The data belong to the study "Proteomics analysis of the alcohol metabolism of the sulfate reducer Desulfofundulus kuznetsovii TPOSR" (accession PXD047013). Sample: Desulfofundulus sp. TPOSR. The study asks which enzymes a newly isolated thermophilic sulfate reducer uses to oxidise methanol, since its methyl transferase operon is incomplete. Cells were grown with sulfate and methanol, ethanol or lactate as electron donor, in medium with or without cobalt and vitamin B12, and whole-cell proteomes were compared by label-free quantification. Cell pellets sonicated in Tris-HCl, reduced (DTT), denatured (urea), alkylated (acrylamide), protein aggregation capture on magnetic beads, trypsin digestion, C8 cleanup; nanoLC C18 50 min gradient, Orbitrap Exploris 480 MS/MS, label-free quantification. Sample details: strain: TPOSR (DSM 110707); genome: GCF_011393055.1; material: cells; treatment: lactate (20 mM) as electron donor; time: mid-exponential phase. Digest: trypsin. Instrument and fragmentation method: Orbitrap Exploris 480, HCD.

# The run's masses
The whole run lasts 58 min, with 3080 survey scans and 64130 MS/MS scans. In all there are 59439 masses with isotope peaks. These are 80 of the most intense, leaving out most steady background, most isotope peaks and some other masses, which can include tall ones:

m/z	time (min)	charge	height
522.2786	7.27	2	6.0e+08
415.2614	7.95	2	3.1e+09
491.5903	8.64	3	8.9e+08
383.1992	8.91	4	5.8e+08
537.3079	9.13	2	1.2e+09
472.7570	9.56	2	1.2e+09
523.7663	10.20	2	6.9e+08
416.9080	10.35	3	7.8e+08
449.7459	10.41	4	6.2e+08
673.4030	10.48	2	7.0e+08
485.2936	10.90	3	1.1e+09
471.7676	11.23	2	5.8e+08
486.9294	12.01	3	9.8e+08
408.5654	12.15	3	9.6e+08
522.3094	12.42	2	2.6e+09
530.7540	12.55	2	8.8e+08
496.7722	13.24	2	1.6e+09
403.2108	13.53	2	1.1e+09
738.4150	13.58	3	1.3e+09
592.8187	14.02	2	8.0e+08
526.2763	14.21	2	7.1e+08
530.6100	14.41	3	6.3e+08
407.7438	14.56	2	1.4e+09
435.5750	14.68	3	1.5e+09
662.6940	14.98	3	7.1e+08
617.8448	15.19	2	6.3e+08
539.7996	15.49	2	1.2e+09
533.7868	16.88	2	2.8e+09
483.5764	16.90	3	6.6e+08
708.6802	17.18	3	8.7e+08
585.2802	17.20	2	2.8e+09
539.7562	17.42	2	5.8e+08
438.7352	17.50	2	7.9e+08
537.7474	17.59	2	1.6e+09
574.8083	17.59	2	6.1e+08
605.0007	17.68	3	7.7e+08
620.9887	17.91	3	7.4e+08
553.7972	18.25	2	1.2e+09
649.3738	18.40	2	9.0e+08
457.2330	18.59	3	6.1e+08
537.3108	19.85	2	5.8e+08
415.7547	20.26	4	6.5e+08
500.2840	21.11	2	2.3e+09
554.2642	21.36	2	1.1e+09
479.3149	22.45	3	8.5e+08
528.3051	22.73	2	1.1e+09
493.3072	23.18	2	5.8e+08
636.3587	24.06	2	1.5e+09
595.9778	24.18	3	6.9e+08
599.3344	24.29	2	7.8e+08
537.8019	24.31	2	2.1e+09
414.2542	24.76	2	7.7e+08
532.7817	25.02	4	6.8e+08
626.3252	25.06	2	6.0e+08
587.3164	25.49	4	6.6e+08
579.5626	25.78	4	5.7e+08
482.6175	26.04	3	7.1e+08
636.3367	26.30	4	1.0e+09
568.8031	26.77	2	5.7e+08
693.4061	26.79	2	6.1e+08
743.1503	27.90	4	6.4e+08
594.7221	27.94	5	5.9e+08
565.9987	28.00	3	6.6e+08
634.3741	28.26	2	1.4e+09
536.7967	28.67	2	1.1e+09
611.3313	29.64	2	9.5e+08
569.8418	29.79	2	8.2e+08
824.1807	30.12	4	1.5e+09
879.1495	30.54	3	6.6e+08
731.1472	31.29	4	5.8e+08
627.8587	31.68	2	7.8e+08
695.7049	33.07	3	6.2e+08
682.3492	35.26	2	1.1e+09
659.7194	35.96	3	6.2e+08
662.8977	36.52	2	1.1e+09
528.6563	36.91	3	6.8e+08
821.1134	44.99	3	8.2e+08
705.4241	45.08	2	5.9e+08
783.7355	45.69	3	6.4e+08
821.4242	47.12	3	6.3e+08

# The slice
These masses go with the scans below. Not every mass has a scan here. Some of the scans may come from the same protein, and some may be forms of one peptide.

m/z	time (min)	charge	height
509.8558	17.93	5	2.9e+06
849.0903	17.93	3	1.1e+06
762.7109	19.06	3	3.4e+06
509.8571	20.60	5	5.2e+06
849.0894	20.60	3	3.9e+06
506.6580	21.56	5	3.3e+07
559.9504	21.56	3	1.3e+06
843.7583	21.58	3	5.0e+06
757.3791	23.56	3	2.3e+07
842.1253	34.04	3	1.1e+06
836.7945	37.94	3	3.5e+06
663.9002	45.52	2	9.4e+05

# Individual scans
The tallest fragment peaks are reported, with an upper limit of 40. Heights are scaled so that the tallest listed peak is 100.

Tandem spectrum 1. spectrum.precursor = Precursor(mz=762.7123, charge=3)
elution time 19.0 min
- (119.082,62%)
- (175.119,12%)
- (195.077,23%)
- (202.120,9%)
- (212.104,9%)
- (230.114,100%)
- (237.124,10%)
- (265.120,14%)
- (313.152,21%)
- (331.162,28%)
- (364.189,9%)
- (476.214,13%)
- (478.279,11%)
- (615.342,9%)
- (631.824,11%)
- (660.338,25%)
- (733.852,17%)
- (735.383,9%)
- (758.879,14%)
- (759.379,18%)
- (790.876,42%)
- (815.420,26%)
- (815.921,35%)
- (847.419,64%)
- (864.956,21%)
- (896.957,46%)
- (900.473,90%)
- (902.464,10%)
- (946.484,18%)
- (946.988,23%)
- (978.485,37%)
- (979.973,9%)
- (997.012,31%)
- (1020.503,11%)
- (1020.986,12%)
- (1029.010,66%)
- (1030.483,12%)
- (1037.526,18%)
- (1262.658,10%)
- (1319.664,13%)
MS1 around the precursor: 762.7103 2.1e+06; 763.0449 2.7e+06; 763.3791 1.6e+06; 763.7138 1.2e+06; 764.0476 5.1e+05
Possible identities:
  TQTYVLNM(ox)GPQHPSTHGVFR [high, 99%]
Protein: NADH-quinone oxidoreductase subunit D (nuoD, A0A1M6KVT4, Desulfofundulus thermosubterraneus)
Peak labels: 175.119 is y1; 202.120 is a2; 212.104 is b2-H2O; 230.114 is b2; 237.124 is internal TY-CO; 265.120 is internal TY; 313.152 is b3-H2O; 331.162 is b3; 364.189 is internal TYV; 476.214 is b4-H2O; 478.279 is y4; 615.342 is y5; 631.824 is y11^2; 660.338 is y12^2; 733.852 is y13^2; 758.879 is y14-CH4SO^2; 759.379 is y14-CH4SO^2 13C; 790.876 is y14^2; 815.420 is y15-CH4SO^2; 815.921 is y15-CH4SO^2 13C; 847.419 is y15^2; 864.956 is y16-CH4SO^2; 896.957 is y16^2; 900.473 is y8; 946.484 is y17-CH4SO^2; 946.988 is y17-CH4SO^2 13C; 978.485 is y17^2; 997.012 is y18-CH4SO^2; 1020.503 is y9-NH3; 1029.010 is y18^2; 1037.526 is y9; 1319.664 is y12

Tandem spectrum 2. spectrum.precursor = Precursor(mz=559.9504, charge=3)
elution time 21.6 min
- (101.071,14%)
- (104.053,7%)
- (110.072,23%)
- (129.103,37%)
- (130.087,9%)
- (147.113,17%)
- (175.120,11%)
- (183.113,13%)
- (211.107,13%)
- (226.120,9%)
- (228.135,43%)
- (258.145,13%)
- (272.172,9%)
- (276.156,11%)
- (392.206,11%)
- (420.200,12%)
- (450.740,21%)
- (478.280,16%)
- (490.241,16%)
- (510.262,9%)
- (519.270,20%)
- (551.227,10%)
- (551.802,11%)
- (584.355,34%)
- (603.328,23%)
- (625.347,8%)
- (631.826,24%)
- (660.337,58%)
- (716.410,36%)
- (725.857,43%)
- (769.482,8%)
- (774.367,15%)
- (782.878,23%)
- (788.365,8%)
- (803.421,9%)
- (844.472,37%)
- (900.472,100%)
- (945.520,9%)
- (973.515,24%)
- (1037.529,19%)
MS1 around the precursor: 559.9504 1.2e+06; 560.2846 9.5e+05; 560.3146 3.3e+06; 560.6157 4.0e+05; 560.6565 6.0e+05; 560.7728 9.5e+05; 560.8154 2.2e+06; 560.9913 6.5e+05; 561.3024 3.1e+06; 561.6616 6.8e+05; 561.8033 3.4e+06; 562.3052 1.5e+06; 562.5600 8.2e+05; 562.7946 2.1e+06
Against scan 1, the neutral mass is about 608.29 Da lighter. Recurring here: scan 1's y1, y4, y8, y9, y11^2 and y12^2.
Possible identities:
  LNMGPQHPSTHGVFR [high, 99%]
Protein: NADH-quinone oxidoreductase subunit D (nuoD, A0A1M6KVT4, Desulfofundulus thermosubterraneus)
Peak labels: 101.071 is Imm-Q; 104.053 is Imm-M; 110.072 is Imm-H; 175.120 is y1; 211.107 is b2-NH3; 226.120 is internal PQ; 228.135 is b2; 420.200 is internal GPQH; 450.740 is y8^2; 478.280 is y4; 510.262 is y9-H2O^2; 519.270 is y9^2; 631.826 is y11^2; 660.337 is y12^2; 725.857 is y13^2; 774.367 is y14-NH3^2; 782.878 is y14^2; 803.421 is y7; 900.472 is y8; 1037.529 is y9

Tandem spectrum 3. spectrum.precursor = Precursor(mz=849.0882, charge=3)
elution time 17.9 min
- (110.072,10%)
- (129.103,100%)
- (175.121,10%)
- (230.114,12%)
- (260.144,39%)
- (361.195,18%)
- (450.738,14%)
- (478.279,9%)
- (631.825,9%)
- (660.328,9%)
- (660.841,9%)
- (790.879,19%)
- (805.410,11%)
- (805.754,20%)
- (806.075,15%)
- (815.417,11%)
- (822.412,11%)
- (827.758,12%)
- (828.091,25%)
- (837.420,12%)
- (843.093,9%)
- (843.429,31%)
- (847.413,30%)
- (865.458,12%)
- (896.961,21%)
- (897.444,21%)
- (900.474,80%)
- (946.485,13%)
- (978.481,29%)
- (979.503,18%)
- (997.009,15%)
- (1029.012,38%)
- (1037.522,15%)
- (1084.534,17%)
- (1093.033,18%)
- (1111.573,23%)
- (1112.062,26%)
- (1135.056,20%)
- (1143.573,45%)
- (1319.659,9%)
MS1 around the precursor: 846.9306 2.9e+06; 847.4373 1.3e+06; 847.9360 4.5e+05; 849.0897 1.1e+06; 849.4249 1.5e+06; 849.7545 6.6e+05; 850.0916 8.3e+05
Relative to scan 1, this peptide measures about 259.13 Da heavier. Shared peaks include that scan's y11^2, y12, y12^2, y14^2, y15^2, y16^2, y17^2 and y18^2.
Possible identities:
  MKTQTYVLNM(ox)GPQHPSTHGVFR [high, 99%]
Protein: NADH-quinone oxidoreductase subunit D (nuoD, A0A1M6KVT4, Desulfofundulus thermosubterraneus)
Peak labels: 110.072 is Imm-H; 175.121 is y1; 230.114 is internal TQ; 260.144 is b2; 361.195 is b3; 450.738 is y8^2; 478.279 is y4; 631.825 is y11^2; 660.328 is y12^2; 790.879 is y14^2; 805.410 is y21^3; 815.417 is y15-CH4SO^2; 827.758 is precursor-CH4SO^3; 828.091 is precursor-CH4SO^3 13C; 843.093 is precursor-H2O^3; 847.413 is y15^2; 896.961 is y16^2; 900.474 is y8; 946.485 is y17-CH4SO^2; 978.481 is y17^2; 997.009 is y18-CH4SO^2; 1029.012 is y18^2; 1037.522 is y9; 1084.534 is y19-NH3^2; 1093.033 is y19^2; 1135.056 is y20-NH3^2; 1143.573 is y20^2; 1319.659 is y12

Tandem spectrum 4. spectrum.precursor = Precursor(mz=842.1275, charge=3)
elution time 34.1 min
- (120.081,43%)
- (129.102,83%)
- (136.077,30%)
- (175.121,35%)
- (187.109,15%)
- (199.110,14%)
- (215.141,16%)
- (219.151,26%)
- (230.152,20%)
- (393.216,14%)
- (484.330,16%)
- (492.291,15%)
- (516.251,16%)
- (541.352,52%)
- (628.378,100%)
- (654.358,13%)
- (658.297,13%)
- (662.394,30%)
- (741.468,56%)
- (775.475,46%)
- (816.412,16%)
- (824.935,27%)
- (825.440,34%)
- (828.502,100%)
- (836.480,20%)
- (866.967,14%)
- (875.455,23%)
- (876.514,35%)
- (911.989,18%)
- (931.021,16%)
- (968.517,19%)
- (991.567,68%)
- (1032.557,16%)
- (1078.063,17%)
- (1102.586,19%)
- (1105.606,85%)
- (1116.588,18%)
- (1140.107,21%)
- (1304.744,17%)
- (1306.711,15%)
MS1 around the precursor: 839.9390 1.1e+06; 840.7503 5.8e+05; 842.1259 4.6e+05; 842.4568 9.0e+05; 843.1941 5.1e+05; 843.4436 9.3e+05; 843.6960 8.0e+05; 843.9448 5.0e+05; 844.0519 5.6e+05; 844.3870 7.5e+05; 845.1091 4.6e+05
Possible identities:
  TKYVGIITPEM(ox)GINYSLSGPVLR [high, 99%]
Protein: NADH-quinone oxidoreductase subunit D (nuoD, A0A1M6KVT4, Desulfofundulus thermosubterraneus)
Peak labels: 136.077 is Imm-Y; 175.121 is y1; 199.110 is internal TP; 215.141 is internal IT; 230.152 is b2; 393.216 is b3; 484.330 is y4; 492.291 is b4; 541.352 is y5; 628.378 is y6; 658.297 is internal PEM(ox)GIN; 662.394 is b6; 741.468 is y7; 775.475 is b7; 816.412 is y15-NH3^2; 824.935 is y15^2; 825.440 is y15^2 13C; 828.502 is y8; 875.455 is y16^2; 991.567 is y9; 1105.606 is y10

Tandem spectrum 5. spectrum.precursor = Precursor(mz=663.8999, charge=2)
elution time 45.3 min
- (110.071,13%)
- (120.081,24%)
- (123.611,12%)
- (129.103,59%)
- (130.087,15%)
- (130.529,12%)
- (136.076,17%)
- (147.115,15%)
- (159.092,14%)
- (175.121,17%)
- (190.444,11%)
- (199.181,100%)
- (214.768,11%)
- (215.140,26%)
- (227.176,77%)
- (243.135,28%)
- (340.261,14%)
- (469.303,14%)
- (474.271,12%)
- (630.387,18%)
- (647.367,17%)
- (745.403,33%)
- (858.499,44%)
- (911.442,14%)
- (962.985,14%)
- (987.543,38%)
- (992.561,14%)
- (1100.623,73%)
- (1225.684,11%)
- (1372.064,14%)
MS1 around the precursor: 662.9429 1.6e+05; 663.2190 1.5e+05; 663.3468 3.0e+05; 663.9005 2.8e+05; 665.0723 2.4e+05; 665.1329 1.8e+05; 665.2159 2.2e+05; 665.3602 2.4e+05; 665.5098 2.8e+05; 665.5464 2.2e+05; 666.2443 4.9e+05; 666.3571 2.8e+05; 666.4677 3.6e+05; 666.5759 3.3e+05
Possible identities:
  IILELDGEVVVK [high, 99%]
Protein: NADH-quinone oxidoreductase subunit D (nuoD, A0A1M6KVT4, Desulfofundulus thermosubterraneus)
Peak labels: 129.103 is y1-H2O; 130.087 is y1-NH3; 147.115 is y1; 199.181 is a2; 215.140 is internal LE-CO; 227.176 is b2; 243.135 is internal LE; 340.261 is b3; 469.303 is b4; 630.387 is y6; 745.403 is y7; 858.499 is y8; 987.543 is y9; 1100.623 is y10

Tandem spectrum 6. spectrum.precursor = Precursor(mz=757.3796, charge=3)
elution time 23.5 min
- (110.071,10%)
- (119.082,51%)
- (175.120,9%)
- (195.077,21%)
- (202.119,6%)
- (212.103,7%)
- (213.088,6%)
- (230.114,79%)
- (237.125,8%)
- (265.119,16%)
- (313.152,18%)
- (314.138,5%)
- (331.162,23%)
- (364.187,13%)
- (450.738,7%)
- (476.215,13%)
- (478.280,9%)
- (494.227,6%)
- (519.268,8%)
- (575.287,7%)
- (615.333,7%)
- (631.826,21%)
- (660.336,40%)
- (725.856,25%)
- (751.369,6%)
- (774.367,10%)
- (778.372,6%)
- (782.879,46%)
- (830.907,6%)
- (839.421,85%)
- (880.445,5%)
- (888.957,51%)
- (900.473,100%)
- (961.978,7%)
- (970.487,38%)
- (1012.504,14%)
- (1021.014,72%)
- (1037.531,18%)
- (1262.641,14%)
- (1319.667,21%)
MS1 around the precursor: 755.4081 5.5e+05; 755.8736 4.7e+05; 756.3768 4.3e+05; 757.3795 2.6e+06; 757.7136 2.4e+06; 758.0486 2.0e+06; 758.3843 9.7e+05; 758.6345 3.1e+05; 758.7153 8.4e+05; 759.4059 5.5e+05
Compared with scan 1, the neutral mass is about 16.00 Da lighter. Shared peaks include scan 1's y1, y4, y5, y8, y9, y11^2, y12 and y12^2. Moved by the same mass, divided by the ion's charge: that scan's y13^2 to 725.856, y14^2 to 782.879, y15^2 to 839.421, y16^2 to 888.957, y17^2 to 970.487.
Possible identities:
  TQTYVLNMGPQHPSTHGVFR [high, 99%]
Protein: NADH-quinone oxidoreductase subunit D (nuoD, A0A1M6KVT4, Desulfofundulus thermosubterraneus)
Peak labels: 110.071 is Imm-H; 175.120 is y1; 202.119 is a2; 212.103 is b2-H2O; 213.088 is b2-NH3; 230.114 is b2; 237.125 is internal TY-CO; 265.119 is internal TY; 313.152 is b3-H2O; 314.138 is b3-NH3; 331.162 is b3; 364.187 is internal TYV; 450.738 is y8^2; 476.215 is b4-H2O; 478.280 is y4; 494.227 is b4; 519.268 is y9^2; 575.287 is b5-H2O; 615.333 is y5; 631.826 is y11^2; 660.336 is y12^2; 725.856 is y13^2; 751.369 is precursor-H2O^3; 774.367 is y14-NH3^2; 782.879 is y14^2; 830.907 is y15-NH3^2; 839.421 is y15^2; 880.445 is y16-NH3^2; 888.957 is y16^2; 900.473 is y8; 961.978 is y17-NH3^2; 970.487 is y17^2; 1012.504 is y18-NH3^2; 1021.014 is y18^2; 1037.531 is y9; 1262.641 is y11; 1319.667 is y12

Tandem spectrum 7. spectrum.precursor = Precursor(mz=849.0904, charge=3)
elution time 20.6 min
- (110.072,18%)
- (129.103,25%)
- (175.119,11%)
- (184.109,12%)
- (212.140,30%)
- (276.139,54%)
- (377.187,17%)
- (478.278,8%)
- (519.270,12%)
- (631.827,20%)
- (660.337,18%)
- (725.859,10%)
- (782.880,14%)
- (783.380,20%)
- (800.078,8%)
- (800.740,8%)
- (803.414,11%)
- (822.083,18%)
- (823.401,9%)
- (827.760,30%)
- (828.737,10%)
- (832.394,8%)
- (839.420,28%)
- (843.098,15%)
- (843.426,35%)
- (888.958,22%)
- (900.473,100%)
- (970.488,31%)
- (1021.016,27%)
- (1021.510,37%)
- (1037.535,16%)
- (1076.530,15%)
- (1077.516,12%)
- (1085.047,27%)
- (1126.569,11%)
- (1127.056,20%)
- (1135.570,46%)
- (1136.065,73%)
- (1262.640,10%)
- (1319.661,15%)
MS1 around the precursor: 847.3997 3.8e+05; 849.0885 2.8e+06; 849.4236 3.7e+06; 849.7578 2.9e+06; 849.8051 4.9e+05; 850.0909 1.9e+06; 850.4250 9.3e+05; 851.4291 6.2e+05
The same precursor as scan 3, but 3 min later. A modification may sit on another residue here, which would move the fragments between the two sites. The peaks in common include that scan's y1, y4, y8, y9, y11^2, y12 and y12^2.
Possible identities:
  M(ox)KTQTYVLNMGPQHPSTHGVFR [high, 99%]
Protein: NADH-quinone oxidoreductase subunit D (nuoD, A0A1M6KVT4, Desulfofundulus thermosubterraneus)
Peak labels: 110.072 is Imm-H; 175.119 is y1; 212.140 is b2-CH4SO; 276.139 is b2; 377.187 is b3; 478.278 is y4; 519.270 is y9^2; 631.827 is y11^2; 660.337 is y12^2; 725.859 is y13^2; 782.880 is y14^2; 783.380 is y14^2 13C; 800.078 is y21^3; 803.414 is y7; 823.401 is b14^2; 827.760 is precursor-CH4SO^3; 839.420 is y15^2; 843.098 is precursor-H2O^3; 843.426 is precursor-NH3^3; 888.958 is y16^2; 900.473 is y8; 970.488 is y17^2; 1021.016 is y18^2; 1021.510 is y18^2 13C; 1037.535 is y9; 1076.530 is y19-NH3^2; 1085.047 is y19^2; 1126.569 is y20-H2O^2; 1127.056 is y20-NH3^2; 1135.570 is y20^2; 1136.065 is y20^2 13C; 1262.640 is y11; 1319.661 is y12

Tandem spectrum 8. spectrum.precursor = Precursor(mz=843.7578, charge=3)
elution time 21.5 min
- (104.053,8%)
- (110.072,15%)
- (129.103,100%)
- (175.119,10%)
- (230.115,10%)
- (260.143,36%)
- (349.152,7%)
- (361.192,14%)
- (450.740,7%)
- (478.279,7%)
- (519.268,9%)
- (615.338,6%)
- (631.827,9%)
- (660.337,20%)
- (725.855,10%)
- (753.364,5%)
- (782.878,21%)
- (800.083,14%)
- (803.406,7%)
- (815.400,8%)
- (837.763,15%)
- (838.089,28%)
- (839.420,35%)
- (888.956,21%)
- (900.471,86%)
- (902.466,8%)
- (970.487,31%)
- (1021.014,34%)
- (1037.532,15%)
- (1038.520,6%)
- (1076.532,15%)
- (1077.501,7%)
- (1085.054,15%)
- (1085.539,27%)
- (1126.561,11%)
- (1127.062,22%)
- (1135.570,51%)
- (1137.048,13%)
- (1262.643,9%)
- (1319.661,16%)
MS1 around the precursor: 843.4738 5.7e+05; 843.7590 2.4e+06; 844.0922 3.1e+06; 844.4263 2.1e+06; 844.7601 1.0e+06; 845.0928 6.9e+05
Against scan 3, the neutral mass is about 15.99 Da lighter. The peaks in common include scan 3's y1, y4, y8, y8^2, y9, y11^2, y12 and y12^2. Shifted by that mass, divided by the ion's charge: scan 3's y14^2 to 782.878, y15^2 to 839.420, y16^2 to 888.956, y17^2 to 970.487, y18^2 to 1021.014.
Possible identities:
  MKTQTYVLNMGPQHPSTHGVFR [high, 99%]
Protein: NADH-quinone oxidoreductase subunit D (nuoD, A0A1M6KVT4, Desulfofundulus thermosubterraneus)
Peak labels: 104.053 is Imm-M; 110.072 is Imm-H; 175.119 is y1; 230.115 is internal TQ; 260.143 is b2; 361.192 is b3; 450.740 is y8^2; 478.279 is y4; 519.268 is y9^2; 615.338 is y5; 631.827 is y11^2; 660.337 is y12^2; 725.855 is y13^2; 753.364 is b6; 782.878 is y14^2; 815.400 is b14^2; 838.089 is precursor-NH3^3; 839.420 is y15^2; 888.956 is y16^2; 900.471 is y8; 970.487 is y17^2; 1021.014 is y18^2; 1037.532 is y9; 1076.532 is y19-NH3^2; 1126.561 is y20-H2O^2; 1127.062 is y20-H2O^2 13C; 1135.570 is y20^2; 1262.643 is y11; 1319.661 is y12

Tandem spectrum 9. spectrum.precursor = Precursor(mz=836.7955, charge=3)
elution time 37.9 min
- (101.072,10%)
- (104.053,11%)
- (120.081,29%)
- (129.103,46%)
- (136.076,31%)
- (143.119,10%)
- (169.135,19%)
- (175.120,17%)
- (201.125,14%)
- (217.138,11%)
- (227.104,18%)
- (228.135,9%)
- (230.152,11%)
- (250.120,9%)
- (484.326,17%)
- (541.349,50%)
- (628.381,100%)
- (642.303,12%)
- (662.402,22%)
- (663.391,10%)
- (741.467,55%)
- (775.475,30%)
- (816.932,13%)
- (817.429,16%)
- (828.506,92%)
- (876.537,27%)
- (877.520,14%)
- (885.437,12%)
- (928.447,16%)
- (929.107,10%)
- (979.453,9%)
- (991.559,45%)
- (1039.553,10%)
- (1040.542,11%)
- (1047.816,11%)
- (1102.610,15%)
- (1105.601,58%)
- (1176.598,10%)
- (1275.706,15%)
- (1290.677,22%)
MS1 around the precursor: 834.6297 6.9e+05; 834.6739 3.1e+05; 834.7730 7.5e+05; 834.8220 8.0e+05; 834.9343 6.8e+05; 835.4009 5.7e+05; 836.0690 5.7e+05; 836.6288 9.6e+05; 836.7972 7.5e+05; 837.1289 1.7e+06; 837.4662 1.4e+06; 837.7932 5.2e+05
Compared with scan 4, this peptide measures about 16.00 Da lighter. Shared peaks include that scan's y1, y4, y5, y6, y7, y8, y9 and y10. Shifted by that mass, divided by the ion's charge: that scan's y15^2 to 816.932.
Possible identities:
  TKYVGIITPEMGINYSLSGPVLR [high, 99%]
Protein: NADH-quinone oxidoreductase subunit D (nuoD, A0A1M6KVT4, Desulfofundulus thermosubterraneus)
Peak labels: 104.053 is Imm-M; 136.076 is Imm-Y; 175.120 is y1; 201.125 is internal SL; 227.104 is internal PE; 228.135 is internal IN; 230.152 is b2; 484.326 is y4; 541.349 is y5; 628.381 is y6; 662.402 is b6; 741.467 is y7; 775.475 is b7; 816.932 is y15^2; 817.429 is y15^2 13C; 828.506 is y8; 876.537 is b8; 991.559 is y9; 1102.610 is b10; 1105.601 is y10; 1275.706 is y12; 1290.677 is b12

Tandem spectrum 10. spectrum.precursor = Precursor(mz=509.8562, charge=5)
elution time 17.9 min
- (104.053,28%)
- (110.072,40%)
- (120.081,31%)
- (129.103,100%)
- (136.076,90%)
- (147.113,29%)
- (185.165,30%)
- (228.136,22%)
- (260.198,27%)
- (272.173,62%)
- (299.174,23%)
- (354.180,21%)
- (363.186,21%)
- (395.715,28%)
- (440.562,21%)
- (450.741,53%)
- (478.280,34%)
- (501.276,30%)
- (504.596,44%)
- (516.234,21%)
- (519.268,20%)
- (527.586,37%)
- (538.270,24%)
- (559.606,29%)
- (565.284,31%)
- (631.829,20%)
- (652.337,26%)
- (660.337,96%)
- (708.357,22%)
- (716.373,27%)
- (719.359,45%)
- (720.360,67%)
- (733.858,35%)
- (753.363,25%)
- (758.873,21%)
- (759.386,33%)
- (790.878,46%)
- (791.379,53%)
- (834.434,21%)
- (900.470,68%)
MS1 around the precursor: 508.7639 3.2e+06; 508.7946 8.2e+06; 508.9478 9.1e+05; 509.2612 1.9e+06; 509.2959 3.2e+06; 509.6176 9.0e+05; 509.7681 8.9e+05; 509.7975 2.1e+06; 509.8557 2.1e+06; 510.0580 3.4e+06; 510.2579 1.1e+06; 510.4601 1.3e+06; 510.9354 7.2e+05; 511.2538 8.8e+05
The same neutral mass as scan 3, in a different charge state and at about the same time. Shared peaks include that scan's y4, y8, y8^2, y11^2, y12^2 and y14^2.
Possible identities:
  MKTQTYVLNM(ox)GPQHPSTHGVFR [fairly high, 90%]
Protein: NADH-quinone oxidoreductase subunit D (nuoD, A0A1M6KVT4, Desulfofundulus thermosubterraneus)
Peak labels: 104.053 is Imm-M; 110.072 is Imm-H; 120.081 is Imm-F; 136.076 is Imm-Y; 228.136 is internal LN; 440.562 is y12^3; 450.741 is y8^2; 478.280 is y4; 519.268 is y9^2; 527.586 is y14^3; 565.284 is y15^3; 631.829 is y11^2; 660.337 is y12^2; 733.858 is y13^2; 753.363 is b6; 758.873 is y14-CH4SO^2; 790.878 is y14^2; 791.379 is y14^2 13C; 834.434 is b7-H2O; 900.470 is y8

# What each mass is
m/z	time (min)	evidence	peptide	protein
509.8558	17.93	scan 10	MKTQTYVLNM(ox)GPQHPSTHGVFR	nuoD
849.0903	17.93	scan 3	MKTQTYVLNM(ox)GPQHPSTHGVFR	nuoD
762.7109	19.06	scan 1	TQTYVLNM(ox)GPQHPSTHGVFR	nuoD
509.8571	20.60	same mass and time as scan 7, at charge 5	M(ox)KTQTYVLNMGPQHPSTHGVFR	nuoD
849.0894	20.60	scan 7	M(ox)KTQTYVLNMGPQHPSTHGVFR	nuoD
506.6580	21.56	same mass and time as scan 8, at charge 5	MKTQTYVLNMGPQHPSTHGVFR	nuoD
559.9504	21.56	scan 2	LNMGPQHPSTHGVFR	nuoD
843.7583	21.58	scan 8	MKTQTYVLNMGPQHPSTHGVFR	nuoD
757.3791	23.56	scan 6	TQTYVLNMGPQHPSTHGVFR	nuoD
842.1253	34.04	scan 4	TKYVGIITPEM(ox)GINYSLSGPVLR	nuoD
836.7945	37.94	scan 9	TKYVGIITPEMGINYSLSGPVLR	nuoD
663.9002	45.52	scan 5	IILELDGEVVVK	nuoD

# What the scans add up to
- Scans 1, 2, 3, 4, 5, 6, 7, 8, 9 and 10: 5 peptides of NADH-quinone oxidoreductase subunit D (nuoD, A0A1M6KVT4, Desulfofundulus thermosubterraneus). These scans cover residues 1-34 and 198-220 of its 364 residues.